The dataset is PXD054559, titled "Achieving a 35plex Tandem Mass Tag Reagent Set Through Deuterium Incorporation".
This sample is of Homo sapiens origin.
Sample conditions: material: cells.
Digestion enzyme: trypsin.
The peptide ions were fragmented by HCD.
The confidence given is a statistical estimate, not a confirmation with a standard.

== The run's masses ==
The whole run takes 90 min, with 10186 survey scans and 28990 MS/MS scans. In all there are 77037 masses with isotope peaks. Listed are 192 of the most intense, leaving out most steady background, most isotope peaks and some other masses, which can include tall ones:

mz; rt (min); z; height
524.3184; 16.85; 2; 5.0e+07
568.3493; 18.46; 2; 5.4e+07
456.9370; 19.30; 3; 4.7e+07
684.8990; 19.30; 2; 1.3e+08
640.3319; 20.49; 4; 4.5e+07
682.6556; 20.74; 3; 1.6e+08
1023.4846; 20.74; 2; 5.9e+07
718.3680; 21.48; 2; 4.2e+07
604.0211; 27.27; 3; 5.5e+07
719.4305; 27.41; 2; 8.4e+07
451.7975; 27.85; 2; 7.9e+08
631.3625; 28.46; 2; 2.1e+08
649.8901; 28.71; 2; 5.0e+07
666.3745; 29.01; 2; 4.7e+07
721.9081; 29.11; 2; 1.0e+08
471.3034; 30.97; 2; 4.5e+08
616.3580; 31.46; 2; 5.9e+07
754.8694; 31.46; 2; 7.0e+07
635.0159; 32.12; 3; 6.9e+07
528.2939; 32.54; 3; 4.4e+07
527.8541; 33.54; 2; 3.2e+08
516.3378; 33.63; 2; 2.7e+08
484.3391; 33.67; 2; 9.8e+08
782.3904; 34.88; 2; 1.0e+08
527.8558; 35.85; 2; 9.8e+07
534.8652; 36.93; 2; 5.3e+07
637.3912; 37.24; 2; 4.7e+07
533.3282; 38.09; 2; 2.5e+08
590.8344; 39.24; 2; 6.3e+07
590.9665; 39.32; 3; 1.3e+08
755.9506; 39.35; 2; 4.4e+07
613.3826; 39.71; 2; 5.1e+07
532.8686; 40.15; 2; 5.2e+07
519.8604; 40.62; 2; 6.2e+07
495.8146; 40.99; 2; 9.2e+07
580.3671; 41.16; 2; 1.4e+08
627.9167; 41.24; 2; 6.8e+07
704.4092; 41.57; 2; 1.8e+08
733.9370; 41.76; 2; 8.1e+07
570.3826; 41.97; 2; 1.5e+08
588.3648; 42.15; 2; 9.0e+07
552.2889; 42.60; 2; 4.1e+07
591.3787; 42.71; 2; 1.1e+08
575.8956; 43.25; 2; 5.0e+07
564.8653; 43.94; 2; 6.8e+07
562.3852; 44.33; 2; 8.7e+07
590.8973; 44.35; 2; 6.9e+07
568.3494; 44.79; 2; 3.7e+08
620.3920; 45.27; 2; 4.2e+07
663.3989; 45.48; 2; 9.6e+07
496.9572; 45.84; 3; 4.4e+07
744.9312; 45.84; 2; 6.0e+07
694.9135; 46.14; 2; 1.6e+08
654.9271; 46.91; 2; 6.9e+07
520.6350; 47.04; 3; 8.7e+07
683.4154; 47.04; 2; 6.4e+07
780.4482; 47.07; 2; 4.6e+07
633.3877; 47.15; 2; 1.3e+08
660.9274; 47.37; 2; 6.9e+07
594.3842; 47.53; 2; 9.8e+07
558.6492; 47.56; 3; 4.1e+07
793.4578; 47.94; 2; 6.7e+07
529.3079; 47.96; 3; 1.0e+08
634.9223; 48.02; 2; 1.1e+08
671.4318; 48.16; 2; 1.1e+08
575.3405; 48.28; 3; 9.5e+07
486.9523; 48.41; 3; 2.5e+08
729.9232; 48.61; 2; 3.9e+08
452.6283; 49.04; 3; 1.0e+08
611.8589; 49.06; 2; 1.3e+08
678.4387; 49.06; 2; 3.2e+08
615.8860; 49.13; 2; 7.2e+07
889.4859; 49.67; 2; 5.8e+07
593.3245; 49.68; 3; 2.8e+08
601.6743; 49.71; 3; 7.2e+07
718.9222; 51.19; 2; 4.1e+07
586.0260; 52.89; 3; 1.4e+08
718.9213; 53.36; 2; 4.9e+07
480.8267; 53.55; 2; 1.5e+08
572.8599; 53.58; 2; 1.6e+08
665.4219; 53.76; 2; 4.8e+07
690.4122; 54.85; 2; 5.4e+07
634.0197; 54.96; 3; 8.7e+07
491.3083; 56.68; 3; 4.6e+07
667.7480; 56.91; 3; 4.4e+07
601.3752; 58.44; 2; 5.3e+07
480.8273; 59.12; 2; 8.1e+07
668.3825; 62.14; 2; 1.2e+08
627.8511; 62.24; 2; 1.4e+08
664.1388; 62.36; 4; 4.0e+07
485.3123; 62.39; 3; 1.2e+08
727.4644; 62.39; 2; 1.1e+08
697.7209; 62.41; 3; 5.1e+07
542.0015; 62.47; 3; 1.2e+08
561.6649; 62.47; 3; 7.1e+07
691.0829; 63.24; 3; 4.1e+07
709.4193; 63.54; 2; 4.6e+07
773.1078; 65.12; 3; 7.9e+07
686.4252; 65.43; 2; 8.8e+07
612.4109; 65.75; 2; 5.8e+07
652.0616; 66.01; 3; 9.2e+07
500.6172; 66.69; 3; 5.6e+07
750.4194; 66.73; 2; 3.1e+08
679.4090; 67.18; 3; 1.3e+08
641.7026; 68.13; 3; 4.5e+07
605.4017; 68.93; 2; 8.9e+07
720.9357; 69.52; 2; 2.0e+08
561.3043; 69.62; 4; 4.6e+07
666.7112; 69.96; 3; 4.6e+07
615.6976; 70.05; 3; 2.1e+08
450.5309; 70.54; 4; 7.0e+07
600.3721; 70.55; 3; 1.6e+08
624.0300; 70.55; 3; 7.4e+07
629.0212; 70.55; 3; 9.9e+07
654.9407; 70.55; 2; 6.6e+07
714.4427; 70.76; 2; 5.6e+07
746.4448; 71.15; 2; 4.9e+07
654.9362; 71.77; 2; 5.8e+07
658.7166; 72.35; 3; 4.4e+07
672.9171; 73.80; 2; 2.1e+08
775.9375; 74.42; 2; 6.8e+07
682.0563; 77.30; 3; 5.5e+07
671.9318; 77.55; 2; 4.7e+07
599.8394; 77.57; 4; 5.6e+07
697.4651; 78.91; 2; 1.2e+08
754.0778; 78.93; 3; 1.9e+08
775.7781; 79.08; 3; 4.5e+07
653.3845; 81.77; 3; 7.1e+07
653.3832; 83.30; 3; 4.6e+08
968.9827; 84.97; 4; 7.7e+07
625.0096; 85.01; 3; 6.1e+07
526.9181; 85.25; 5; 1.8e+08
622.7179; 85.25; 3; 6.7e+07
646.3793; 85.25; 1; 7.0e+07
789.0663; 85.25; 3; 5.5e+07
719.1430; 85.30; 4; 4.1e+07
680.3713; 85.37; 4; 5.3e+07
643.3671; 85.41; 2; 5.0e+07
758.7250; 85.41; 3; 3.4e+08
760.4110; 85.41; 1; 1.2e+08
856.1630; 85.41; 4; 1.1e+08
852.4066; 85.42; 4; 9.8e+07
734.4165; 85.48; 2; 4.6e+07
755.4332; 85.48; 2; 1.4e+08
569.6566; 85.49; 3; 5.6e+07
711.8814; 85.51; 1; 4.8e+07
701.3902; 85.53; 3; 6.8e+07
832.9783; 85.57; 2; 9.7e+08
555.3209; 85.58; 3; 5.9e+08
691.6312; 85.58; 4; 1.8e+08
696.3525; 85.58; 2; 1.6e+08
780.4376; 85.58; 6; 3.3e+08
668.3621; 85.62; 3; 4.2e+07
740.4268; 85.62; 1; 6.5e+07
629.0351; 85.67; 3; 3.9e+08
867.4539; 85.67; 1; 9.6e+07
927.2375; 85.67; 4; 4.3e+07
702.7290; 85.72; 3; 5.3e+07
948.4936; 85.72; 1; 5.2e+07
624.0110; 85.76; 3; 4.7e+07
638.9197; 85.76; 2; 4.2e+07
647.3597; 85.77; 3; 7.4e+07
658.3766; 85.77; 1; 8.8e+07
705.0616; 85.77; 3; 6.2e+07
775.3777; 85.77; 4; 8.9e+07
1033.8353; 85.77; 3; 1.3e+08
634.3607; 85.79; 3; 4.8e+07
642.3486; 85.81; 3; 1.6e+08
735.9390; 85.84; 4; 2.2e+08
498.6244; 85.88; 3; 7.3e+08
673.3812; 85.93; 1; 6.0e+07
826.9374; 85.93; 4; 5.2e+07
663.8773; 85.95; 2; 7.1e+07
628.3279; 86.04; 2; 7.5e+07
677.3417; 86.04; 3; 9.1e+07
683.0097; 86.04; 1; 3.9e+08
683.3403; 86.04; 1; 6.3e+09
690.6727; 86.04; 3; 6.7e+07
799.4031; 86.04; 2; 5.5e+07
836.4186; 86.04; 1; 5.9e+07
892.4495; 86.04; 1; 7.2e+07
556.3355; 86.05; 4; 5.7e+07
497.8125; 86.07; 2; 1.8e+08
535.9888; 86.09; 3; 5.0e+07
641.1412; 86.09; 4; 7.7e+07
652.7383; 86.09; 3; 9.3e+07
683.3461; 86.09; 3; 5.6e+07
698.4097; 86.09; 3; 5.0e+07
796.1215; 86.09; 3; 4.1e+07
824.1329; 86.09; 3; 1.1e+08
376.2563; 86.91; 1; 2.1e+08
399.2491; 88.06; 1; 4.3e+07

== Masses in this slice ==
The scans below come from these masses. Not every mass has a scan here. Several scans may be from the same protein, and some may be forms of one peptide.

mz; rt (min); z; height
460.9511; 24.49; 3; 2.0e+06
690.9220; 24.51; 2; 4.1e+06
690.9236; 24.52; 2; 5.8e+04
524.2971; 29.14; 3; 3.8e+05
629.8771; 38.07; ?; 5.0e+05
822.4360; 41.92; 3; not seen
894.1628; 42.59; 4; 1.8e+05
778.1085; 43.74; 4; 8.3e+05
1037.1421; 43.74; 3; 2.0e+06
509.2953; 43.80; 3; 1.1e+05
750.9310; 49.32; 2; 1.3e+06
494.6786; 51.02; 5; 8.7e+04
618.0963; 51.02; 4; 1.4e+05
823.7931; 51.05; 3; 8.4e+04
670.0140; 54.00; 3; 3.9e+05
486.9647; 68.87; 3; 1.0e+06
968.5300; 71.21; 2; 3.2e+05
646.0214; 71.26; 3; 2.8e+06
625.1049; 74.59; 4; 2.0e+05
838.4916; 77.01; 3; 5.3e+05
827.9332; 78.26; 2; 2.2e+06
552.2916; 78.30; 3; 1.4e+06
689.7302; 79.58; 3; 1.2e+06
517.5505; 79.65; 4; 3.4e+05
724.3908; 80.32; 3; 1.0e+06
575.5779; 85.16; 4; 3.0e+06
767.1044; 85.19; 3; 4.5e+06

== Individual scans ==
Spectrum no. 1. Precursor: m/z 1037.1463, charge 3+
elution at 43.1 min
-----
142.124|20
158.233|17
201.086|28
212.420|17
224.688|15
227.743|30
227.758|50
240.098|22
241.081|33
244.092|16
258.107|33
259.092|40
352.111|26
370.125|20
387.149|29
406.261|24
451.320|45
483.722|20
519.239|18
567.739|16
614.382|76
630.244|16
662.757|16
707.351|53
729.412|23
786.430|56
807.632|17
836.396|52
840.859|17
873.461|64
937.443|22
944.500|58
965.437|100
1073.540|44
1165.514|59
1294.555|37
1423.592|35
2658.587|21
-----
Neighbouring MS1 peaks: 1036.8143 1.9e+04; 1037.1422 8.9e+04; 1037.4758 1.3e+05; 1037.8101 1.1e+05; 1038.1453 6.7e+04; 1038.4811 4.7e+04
Peak labels: 451.320 [y1 +K[TMTpro]], 614.382 [y2 +Y], 729.412 [y3 +D], 786.430 [y4 +G], 873.461 [y5 +S], 944.500 [y6 +A], 1073.540 [y7 +E], 406.261 [b1 +[TMTpro]-T], 707.351 [b4 +EGD], 836.396 [b5 +E], 965.437 [b6 +E], 1165.514 [b8 +AE], 1294.555 [b9 +E], 1423.592 [b10 +E], 937.443 [a6], 201.086 [int. EA], 240.098 [int. EQ-18], 241.081 [int. EE-18], 244.092 [int. EN], 258.107 [int. EQ], 259.092 [int. EE], 387.149 [int. EEQ]
ID: [TMTpro]-TEGDEEAEEEQEENLEASGDYK[TMTpro] (99%)

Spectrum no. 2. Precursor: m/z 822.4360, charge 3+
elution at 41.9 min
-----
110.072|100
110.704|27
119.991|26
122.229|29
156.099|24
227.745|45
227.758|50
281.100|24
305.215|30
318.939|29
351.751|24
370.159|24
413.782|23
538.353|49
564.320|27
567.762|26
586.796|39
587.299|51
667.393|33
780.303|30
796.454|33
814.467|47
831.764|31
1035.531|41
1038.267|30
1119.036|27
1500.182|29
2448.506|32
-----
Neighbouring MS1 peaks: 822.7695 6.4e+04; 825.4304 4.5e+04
Peak labels: 538.353 [y2 +SK[TMTpro]], 667.393 [y3 +E], 814.467 [y4 +F], 1035.531 [b8], 586.796 [b9(2+) +H], 796.454 [y4-18], 110.072 [immonium H], 305.215 [cleaved tag], 587.299 [b9(2+)+i]
ID: [TMTpro]-IGGGDTTEHIQTHFESK[TMTpro] (55%) / [TMTpro]-LGGGDTTEHIQTHFESK[TMTpro] (35%)

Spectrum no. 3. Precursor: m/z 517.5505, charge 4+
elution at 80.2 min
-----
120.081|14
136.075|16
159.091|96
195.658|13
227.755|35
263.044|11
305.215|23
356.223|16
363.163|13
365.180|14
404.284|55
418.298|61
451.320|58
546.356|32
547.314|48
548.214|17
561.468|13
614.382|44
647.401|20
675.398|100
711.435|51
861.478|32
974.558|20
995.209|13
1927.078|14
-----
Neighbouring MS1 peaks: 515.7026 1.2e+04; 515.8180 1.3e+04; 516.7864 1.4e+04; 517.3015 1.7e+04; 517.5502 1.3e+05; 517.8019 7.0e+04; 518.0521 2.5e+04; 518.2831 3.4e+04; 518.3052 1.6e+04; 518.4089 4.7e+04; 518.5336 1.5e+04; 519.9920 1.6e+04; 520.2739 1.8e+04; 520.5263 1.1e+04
Peak labels: 451.320 [y1 +K[TMTpro]], 614.382 [y2 +Y], 711.435 [y3 +P], 356.223 [y3(2+)], 547.314 [y7(2+)], 418.298 [b1 +[TMTpro]-I], 546.356 [b2 +Q], 675.398 [b3 +E], 861.478 [b4 +W], 974.558 [b5 +I], 647.401 [a3], 136.075 [immonium Y], 159.091 [immonium W], 305.215 [cleaved tag]
ID: [TMTpro]-IQEWIPPSTPYK[TMTpro] (99%)

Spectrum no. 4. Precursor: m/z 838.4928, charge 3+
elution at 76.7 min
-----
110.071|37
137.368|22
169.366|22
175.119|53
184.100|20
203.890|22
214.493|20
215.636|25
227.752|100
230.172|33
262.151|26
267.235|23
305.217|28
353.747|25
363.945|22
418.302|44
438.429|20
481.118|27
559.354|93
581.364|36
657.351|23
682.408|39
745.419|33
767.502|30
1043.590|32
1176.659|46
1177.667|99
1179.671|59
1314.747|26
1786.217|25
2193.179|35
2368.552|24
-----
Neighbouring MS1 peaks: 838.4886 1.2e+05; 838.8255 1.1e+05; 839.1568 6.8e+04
Peak labels: 175.119 [y1 +R], 262.151 [y2 +S], 559.354 [y5 +VVV], 745.419 [y7 +AD], 1043.590 [y10 +AQV], 418.302 [b1 +[TMTpro]-L], 581.364 [b2 +Y], 682.408 [b3 +T], 657.351 [y6-17], 305.217 [cleaved tag]
ID: [TMTpro]-LYTLQDK[TMTpro]AQVADVVVSR (99%)

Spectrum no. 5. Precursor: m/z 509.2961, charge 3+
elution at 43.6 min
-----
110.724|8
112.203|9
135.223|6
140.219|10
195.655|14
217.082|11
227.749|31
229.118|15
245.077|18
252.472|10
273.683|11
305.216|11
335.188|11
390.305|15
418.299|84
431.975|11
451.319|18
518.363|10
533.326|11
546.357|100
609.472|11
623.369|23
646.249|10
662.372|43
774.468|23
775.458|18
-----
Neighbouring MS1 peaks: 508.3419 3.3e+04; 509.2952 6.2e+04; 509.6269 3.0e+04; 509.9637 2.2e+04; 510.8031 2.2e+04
Peak labels: 451.319 [y1 +K[TMTpro]], 623.369 [y3 +DG], 418.299 [b1 +[TMTpro]-I], 546.357 [b2 +Q], 774.468 [b4 +ID], 390.305 [a1], 518.363 [a2], 217.082 [int. DE-28], 229.118 [int. ID], 245.077 [int. DE], 305.216 [cleaved tag]
ID: [TMTpro]-IQIDEDGK[TMTpro] (98%)

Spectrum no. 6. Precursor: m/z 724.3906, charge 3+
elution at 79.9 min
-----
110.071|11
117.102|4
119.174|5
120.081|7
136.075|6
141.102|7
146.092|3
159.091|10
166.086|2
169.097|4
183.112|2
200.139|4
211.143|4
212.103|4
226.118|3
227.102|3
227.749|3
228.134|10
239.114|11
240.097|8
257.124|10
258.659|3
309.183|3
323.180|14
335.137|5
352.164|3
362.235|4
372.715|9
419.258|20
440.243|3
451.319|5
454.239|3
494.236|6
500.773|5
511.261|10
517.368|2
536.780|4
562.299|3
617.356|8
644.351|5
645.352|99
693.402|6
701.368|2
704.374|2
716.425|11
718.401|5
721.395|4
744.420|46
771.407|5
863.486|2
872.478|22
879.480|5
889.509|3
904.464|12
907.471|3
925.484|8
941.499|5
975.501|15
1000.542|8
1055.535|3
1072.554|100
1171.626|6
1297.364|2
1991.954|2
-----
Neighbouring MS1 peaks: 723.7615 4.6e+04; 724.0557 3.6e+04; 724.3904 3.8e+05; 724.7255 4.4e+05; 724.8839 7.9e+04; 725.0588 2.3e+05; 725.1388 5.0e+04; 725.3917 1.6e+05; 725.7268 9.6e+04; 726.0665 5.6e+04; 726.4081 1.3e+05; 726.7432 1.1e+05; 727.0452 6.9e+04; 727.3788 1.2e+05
Peak labels: 166.086 [y1 +F], 352.164 [y2 +W], 562.299 [y4 +PL], 718.401 [y5 +R], 904.464 [y7 +GE], 975.501 [y8 +A], 1072.554 [y9 +P], 536.780 [y9(2+)], 1171.626 [y10 +V], 362.235 [b1 +[TMTpro]-G], 419.258 [b2 +G], 645.352 [b4 +PE], 744.420 [b5 +V], 872.478 [b6 +Q], 1000.542 [b7 +Q], 1055.535 [y9-17], 617.356 [a4], 716.425 [a5], 141.102 [int. PA-28], 169.097 [int. PA], 200.139 [int. VQ-28], 211.143 [int. PL], 226.118 [int. PAG], 227.102 [int. PE], 228.134 [int. VQ], 257.124 [int. QQ], 511.261 [int. PAGER], 120.081 [immonium F], 159.091 [immonium W]
ID: [TMTpro]-GGPEVQQVPAGERPLWF (99%)

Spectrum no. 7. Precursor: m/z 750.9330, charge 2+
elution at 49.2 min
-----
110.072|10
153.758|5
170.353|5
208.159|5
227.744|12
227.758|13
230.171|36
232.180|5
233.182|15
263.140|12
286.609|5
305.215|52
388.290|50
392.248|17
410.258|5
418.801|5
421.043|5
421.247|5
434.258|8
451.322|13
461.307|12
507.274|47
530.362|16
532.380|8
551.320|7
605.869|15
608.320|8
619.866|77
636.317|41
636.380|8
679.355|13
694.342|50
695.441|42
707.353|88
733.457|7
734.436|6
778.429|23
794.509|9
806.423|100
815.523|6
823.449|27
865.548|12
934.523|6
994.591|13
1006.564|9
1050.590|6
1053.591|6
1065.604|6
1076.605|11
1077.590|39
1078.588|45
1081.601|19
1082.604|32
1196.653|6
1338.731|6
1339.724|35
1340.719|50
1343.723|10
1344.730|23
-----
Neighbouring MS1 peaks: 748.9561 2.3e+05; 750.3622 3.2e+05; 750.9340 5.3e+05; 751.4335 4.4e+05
Peak labels: 263.140 [y2 +PF], 695.441 [y3 +K[TMTpro]], 794.509 [y4 +V], 865.548 [y5 +A], 994.591 [y6 +E], 392.248 [b1 +[TMTpro]-S], 507.274 [b2 +D], 636.317 [b3 +E], 707.353 [b4 +A], 806.423 [b5 +V], 619.866 [b6(2+) +K[TMTpro]], 608.320 [a3], 679.355 [a4], 778.429 [a5], 305.215 [cleaved tag]
ID: [TMTpro]-SDEAVK[TMTpro]PF (99%)

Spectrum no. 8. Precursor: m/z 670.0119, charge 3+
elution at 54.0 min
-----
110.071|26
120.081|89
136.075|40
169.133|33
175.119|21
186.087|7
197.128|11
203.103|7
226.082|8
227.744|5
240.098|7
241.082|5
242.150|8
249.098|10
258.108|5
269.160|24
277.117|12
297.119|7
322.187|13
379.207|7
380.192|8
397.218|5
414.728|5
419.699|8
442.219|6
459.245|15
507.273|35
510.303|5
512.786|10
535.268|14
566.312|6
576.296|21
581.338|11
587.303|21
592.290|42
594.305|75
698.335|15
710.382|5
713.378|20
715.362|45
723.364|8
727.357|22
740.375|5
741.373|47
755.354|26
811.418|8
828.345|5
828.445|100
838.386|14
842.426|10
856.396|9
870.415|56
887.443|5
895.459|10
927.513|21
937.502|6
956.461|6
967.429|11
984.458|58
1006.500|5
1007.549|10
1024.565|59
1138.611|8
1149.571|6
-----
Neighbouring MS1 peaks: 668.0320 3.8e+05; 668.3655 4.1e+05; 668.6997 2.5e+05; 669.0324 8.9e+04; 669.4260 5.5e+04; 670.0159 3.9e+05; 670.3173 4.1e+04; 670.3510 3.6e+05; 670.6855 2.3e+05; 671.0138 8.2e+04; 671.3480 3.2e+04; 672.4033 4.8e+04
Peak labels: 175.119 [y1 +R], 322.187 [y2 +F], 459.245 [y3 +H], 587.303 [y4 +Q], 715.362 [y5 +Q], 828.445 [y6 +L], 414.728 [y6(2+)], 927.513 [y7 +V], 1024.565 [y8 +P], 512.786 [y8(2+)], 1138.611 [y9 +N], 507.273 [b2 +[TMTpro]-SD], 594.305 [b3 +S], 741.373 [b4 +F], 870.415 [b5 +E], 984.458 [b6 +N], 442.219 [y3-17], 698.335 [y5-17], 811.418 [y6-17], 1007.549 [y8-17], 576.296 [b3-18], 723.364 [b4-18], 967.429 [b6-17], 566.312 [a3], 713.378 [a4], 956.461 [a6], 169.133 [int. PV-28], 197.128 [int. PV], 242.150 [int. LQ], 277.117 [int. FE], 110.071 [immonium H], 120.081 [immonium F]
ID: [TMTpro]-SDSFENPVLQQHFR (99%)

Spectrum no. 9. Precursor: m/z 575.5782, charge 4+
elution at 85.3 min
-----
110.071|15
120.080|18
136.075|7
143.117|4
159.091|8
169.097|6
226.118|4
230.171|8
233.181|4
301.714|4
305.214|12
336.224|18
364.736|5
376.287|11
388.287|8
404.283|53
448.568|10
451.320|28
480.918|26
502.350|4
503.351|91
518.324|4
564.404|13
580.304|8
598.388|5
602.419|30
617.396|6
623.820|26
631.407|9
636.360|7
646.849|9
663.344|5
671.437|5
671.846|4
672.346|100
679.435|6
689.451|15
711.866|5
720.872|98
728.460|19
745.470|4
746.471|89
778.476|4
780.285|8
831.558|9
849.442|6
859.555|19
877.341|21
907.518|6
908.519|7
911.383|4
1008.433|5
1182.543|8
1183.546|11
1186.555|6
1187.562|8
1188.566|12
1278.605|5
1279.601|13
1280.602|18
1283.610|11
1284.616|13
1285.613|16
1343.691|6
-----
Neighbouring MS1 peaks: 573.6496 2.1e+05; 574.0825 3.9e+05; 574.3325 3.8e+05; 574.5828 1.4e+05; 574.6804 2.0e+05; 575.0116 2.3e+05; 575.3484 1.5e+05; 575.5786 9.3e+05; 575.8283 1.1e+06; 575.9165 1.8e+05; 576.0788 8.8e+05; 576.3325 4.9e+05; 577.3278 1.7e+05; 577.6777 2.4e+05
Peak labels: 451.320 [y1 +K[TMTpro]], 564.404 [y2 +L], 580.304 [y7(2+)], 623.820 [y8(2+) +S], 1343.691 [y9 +P], 672.346 [y9(2+)], 720.872 [y10(2+) +P], 849.442 [y13(2+) +SGL], 404.283 [b1 +[TMTpro]-V], 503.351 [b2 +V], 602.419 [b3 +V], 689.451 [b4 +S], 746.471 [b5 +G], 859.555 [b6 +L], 663.344 [y9-18(2+)], 711.866 [y10-18(2+)], 671.437 [b4-18], 728.460 [b5-18], 376.287 [a1], 831.558 [a6], 159.091 [immonium W], 305.214 [cleaved tag]
ID: [TMTpro]-VVVSGLPPSGSWQDLK[TMTpro] and a sodium ion in place of a proton (+21.982 Da), position not fixed by the fragments (90%)

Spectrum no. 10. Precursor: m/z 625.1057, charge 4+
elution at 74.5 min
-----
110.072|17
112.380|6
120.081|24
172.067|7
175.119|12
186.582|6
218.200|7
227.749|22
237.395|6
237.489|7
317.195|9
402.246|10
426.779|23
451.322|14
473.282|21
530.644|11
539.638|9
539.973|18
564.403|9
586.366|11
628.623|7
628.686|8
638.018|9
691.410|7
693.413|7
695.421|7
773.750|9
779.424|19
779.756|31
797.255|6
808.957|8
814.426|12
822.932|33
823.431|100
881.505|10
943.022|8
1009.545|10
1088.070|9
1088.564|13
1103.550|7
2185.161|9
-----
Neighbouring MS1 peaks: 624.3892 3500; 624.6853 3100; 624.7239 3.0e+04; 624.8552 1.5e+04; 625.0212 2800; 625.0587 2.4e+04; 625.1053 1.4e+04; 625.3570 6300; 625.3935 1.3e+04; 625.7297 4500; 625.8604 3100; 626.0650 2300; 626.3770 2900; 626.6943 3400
Peak labels: 175.119 [y1 +R], 402.246 [y4 +GIG], 473.282 [y5 +A], 586.366 [y6 +L], 1009.545 [y9 +EFF], 822.932 [y14(2+)], 426.779 [b2(2+) +[TMTpro]-K[TMTpro]D], 808.957 [b8(2+)], 539.638 [b8(3+)], 814.426 [y14-17(2+)], 110.072 [immonium H], 120.081 [immonium F], 539.973 [b8(3+)+i], 823.431 [y14(2+)+i]
ID: [TMTpro]-K[TMTpro]DHRDNLEFFLAGIGR at M+1 (90%)

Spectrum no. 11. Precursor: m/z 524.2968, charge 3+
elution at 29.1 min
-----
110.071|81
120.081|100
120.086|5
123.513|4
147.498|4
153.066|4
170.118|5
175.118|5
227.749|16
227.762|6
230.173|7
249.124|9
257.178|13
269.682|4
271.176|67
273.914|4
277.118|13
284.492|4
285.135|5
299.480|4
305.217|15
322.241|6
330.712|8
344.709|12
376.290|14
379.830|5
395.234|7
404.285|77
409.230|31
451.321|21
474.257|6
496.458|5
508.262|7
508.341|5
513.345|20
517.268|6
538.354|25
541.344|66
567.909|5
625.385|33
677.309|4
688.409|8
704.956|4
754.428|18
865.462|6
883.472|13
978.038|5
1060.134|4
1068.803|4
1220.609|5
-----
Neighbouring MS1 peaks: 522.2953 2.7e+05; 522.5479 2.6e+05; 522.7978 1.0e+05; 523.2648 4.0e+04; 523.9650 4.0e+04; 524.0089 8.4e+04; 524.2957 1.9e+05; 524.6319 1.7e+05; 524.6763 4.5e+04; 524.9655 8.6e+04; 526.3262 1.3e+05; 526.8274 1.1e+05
Peak labels: 451.321 [y1 +K[TMTpro]], 538.354 [y2 +S], 269.682 [y2(2+)], 625.385 [y3 +S], 754.428 [y4 +E], 883.472 [y5 +E], 404.285 [b1 +[TMTpro]-V], 541.344 [b2 +H], 271.176 [b2(2+)], 688.409 [b3 +F], 344.709 [b3(2+)], 409.230 [b4(2+) +E], 517.268 [b6(2+) +ES], 865.462 [y5-18], 508.262 [b6-18(2+)], 376.290 [a1], 513.345 [a2], 249.124 [int. FE-28], 277.118 [int. FE], 285.135 [int. HF], 110.071 [immonium H], 120.081 [immonium F], 305.217 [cleaved tag]
ID: [TMTpro]-VHFEESSK[TMTpro] (99%)

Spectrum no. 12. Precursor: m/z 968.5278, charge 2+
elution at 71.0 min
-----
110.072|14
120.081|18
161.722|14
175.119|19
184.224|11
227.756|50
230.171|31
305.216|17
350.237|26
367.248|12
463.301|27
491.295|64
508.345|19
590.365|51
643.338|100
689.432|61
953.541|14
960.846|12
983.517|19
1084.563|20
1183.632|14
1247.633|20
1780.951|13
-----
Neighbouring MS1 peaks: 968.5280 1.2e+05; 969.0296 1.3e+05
Peak labels: 508.345 [y2 +GK[TMTpro]], 983.517 [y6], 1084.563 [y7 +T], 1247.633 [y8 +Y], 491.295 [b1 +[TMTpro]-W], 590.365 [b2 +V], 689.432 [b3 +V], 953.541 [b5 +YT], 1183.632 [b7 +TE], 463.301 [a1], 305.216 [cleaved tag]
ID: [TMTpro]-WVVYTTEMNGK[TMTpro] (99%)

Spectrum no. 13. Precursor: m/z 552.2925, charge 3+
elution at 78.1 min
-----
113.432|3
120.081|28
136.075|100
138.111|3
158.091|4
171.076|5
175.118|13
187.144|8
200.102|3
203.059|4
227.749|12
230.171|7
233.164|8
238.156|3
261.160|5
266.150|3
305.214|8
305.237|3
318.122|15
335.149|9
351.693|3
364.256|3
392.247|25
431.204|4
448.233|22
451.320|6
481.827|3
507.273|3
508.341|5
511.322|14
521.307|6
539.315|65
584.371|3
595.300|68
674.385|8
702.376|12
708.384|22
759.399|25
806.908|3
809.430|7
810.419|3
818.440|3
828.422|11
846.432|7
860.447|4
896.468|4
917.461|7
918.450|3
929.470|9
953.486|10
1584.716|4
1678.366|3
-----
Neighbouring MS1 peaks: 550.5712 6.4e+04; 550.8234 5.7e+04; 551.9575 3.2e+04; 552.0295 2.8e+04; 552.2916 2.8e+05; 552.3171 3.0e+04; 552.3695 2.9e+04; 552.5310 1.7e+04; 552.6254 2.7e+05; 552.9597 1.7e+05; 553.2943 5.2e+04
Peak labels: 175.118 [y1 +R], 335.149 [y2 +C[Carbamidomethyl]], 448.233 [y3 +L], 595.300 [y4 +F], 708.384 [y5 +L], 809.430 [y6 +T], 896.468 [y7 +S], 953.486 [y8 +G], 392.247 [b1 +[TMTpro]-S], 539.315 [b2 +F], 702.376 [b3 +Y], 759.399 [b4 +G], 846.432 [b5 +S], 158.091 [y1-17], 318.122 [y2-17], 431.204 [y3-17], 521.307 [b2-18], 828.422 [b5-18], 929.470 [b6-18], 511.322 [a2], 674.385 [a3], 818.440 [a5], 233.164 [int. LF-28], 261.160 [int. LF], 120.081 [immonium F], 136.075 [immonium Y], 305.214 [cleaved tag]
ID: [TMTpro]-SFYGSTLFLC[Carbamidomethyl]R (99%)

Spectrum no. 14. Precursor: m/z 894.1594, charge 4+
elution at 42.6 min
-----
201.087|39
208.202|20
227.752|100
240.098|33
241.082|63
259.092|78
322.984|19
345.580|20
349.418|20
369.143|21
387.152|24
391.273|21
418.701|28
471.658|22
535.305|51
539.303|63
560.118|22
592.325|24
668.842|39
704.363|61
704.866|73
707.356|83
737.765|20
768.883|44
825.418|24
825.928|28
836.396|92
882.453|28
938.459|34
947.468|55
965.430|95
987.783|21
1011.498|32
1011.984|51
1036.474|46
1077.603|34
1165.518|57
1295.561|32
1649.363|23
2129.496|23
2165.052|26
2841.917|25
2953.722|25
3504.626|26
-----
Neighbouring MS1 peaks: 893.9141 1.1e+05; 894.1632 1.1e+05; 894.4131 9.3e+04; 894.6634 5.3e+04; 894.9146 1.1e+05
Against scan 1, the neutral mass is about 464.19 Da heavier. Shared peaks include that scan's b4, b5, b6 and b8.
Peak labels: 1077.603 [y6], 539.303 [y6(2+)], 668.842 [y9(2+) +SGD], 704.363 [y10(2+) +A], 768.883 [y11(2+) +E], 825.418 [y12(2+) +L], 947.468 [y14(2+) +EN[Deamidated]], 1011.984 [y15(2+) +E], 535.305 [b2 +[TMTpro]-TE], 592.325 [b3 +G], 707.356 [b4 +D], 836.396 [b5 +E], 965.430 [b6 +E], 1036.474 [b7 +A], 1165.518 [b8 +E], 938.459 [y14-18(2+)], 201.087 [int. EA], 241.082 [int. EE-18], 259.092 [int. EE], 369.143 [int. EEQ-18], 387.152 [int. EEQ], 704.866 [y10(2+)+i]
ID: [TMTpro]-TEGDEEAEEEQEEN[Deamidated]LEASGDYK[TMTpro]YSGR (70%) / [TMTpro]-TEGDEEAEEEQ[Deamidated]EENLEASGDYK[TMTpro]YSGR (10%) / [TMTpro]-TEGDEEAEEEQEENLEASGDYK[TMTpro]YSGR at M+1 (10%)

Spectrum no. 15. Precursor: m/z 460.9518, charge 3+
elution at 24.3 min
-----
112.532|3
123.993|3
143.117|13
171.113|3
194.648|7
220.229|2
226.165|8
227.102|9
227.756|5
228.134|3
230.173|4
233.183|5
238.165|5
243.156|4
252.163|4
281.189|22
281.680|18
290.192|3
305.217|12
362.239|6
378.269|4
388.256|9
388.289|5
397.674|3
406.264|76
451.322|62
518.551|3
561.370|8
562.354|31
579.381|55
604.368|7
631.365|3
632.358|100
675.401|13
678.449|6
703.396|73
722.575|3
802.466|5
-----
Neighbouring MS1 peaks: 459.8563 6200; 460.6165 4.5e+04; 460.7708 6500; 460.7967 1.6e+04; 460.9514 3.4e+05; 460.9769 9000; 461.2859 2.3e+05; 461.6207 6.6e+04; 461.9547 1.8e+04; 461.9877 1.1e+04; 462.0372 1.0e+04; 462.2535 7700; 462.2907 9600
Peak labels: 451.322 [y1 +K[TMTpro]], 226.165 [y1(2+)], 579.381 [y2 +Q], 290.192 [y2(2+)], 678.449 [y3 +V], 406.264 [b1 +[TMTpro]-T], 632.358 [b3 +PE], 703.396 [b4 +A], 802.466 [b5 +V], 561.370 [y2-18], 562.354 [y2-17], 281.680 [y2-17(2+)], 378.269 [a1], 604.368 [a3], 675.401 [a4], 143.117 [int. AV-28], 171.113 [int. AV], 227.102 [int. PE], 228.134 [int. VQ], 305.217 [cleaved tag]
ID: [TMTpro]-TPEAVQK[TMTpro] (95%)

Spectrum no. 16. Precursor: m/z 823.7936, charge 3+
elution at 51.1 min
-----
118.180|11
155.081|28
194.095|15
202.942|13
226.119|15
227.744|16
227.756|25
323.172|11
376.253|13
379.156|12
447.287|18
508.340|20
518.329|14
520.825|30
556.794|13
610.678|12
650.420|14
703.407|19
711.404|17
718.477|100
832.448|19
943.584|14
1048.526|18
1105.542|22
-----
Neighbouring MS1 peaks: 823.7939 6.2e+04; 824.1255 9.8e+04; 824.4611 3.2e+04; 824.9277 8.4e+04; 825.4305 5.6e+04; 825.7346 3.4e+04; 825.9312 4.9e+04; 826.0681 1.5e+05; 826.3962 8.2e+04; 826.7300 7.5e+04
Peak labels: 508.340 [y2 +GK[TMTpro]], 718.477 [y4 +PL], 943.584 [y6 +PQ], 520.825 [y7(2+) +P], 376.253 [b1 +[TMTpro]-A], 447.287 [b2 +A], 518.329 [b3 +A], 703.407 [b5 +GQ], 832.448 [b6 +E], 1048.526 [b8 +SE], 1105.542 [b9 +G], 155.081 [int. GP], 226.119 [int. PQ], 323.172 [int. PPQ]
ID: [TMTpro]-AAAGQESEGPAVGPPQPLGK[TMTpro] (99%)

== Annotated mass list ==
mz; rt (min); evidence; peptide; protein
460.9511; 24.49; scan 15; [TMTpro]-TPEAVQK[TMTpro]; FASN
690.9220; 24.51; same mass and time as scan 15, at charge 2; [TMTpro]-TPEAVQK[TMTpro]; FASN
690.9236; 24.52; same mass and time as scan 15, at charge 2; [TMTpro]-TPEAVQK[TMTpro]; FASN
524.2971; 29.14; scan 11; [TMTpro]-VHFEESSK[TMTpro]; XRCC6
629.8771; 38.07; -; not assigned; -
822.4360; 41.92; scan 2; [TMTpro]-IGGGDTTEHIQTHFESK[TMTpro] (I or L uncertain); ARID1A (or a close relative)
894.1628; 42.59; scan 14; [TMTpro]-TEGDEEAEEEQEEN[Deamidated]LEASGDYK[TMTpro]YSGR (uncertain); XRCC6
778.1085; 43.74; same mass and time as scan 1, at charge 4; [TMTpro]-TEGDEEAEEEQEENLEASGDYK[TMTpro]; XRCC6
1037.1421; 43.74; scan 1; [TMTpro]-TEGDEEAEEEQEENLEASGDYK[TMTpro]; XRCC6
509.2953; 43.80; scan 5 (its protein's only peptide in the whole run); [TMTpro]-IQIDEDGK[TMTpro]; CENPP (rests on one peptide)
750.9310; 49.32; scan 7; [TMTpro]-SDEAVK[TMTpro]PF; FASN
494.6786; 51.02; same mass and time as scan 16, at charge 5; [TMTpro]-AAAGQESEGPAVGPPQPLGK[TMTpro]; ARID1A
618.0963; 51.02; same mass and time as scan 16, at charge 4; [TMTpro]-AAAGQESEGPAVGPPQPLGK[TMTpro]; ARID1A
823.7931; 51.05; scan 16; [TMTpro]-AAAGQESEGPAVGPPQPLGK[TMTpro]; ARID1A
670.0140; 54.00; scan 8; [TMTpro]-SDSFENPVLQQHFR; XRCC6
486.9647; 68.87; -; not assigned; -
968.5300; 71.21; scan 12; [TMTpro]-WVVYTTEMNGK[TMTpro]; NDUFA12
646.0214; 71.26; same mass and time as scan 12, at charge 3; [TMTpro]-WVVYTTEMNGK[TMTpro]; NDUFA12
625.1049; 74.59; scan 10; [TMTpro]-K[TMTpro]DHRDNLEFFLAGIGR at M+1; FASN
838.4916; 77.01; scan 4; [TMTpro]-LYTLQDK[TMTpro]AQVADVVVSR; FASN
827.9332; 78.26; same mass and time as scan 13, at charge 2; [TMTpro]-SFYGSTLFLC[Carbamidomethyl]R; FASN
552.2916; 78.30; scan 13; [TMTpro]-SFYGSTLFLC[Carbamidomethyl]R; FASN
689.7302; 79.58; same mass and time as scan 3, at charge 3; [TMTpro]-IQEWIPPSTPYK[TMTpro]; NDUFA12
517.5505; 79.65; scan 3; [TMTpro]-IQEWIPPSTPYK[TMTpro]; NDUFA12
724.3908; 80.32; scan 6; [TMTpro]-GGPEVQQVPAGERPLWF; FASN
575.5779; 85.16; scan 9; [TMTpro]-VVVSGLPPSGSWQDLK[TMTpro] with a sodium ion in place of a proton (+21.982 Da) (unlocalised); SRSF1
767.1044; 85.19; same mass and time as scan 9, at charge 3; [TMTpro]-VVVSGLPPSGSWQDLK[TMTpro] plus a sodium ion in place of a proton (+21.982 Da), site not determined; SRSF1

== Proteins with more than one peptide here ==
- Scans 1, 8, 11 and 14: 4 peptides of X-ray repair cross-complementing protein 6 (XRCC6, P12956). These scans cover residues 10-35, 231-238 and 475-488 of its 609 residues.
- Scans 2 and 16: 2 peptides of AT-rich interactive domain-containing protein 1A (ARID1A, O14497). These scans cover residues 52-71 and 1846-1862 of its 2285 residues. 1 of the peptides could also come from a close relative.
- Scans 3 and 12: 2 peptides of NADH dehydrogenase [ubiquinone] 1 alpha subcomplex subunit 12 (NDUFA12, Q9UI09). These scans cover residues 61-71 and 134-145 of its 145 residues.
- Scans 4, 6, 7, 10, 13 and 15: 6 peptides of Fatty acid synthase (FASN, P49327). These scans cover residues 430-436, 478-494, 523-530, 787-802, 1066-1082 and 1394-1404 of its 2511 residues.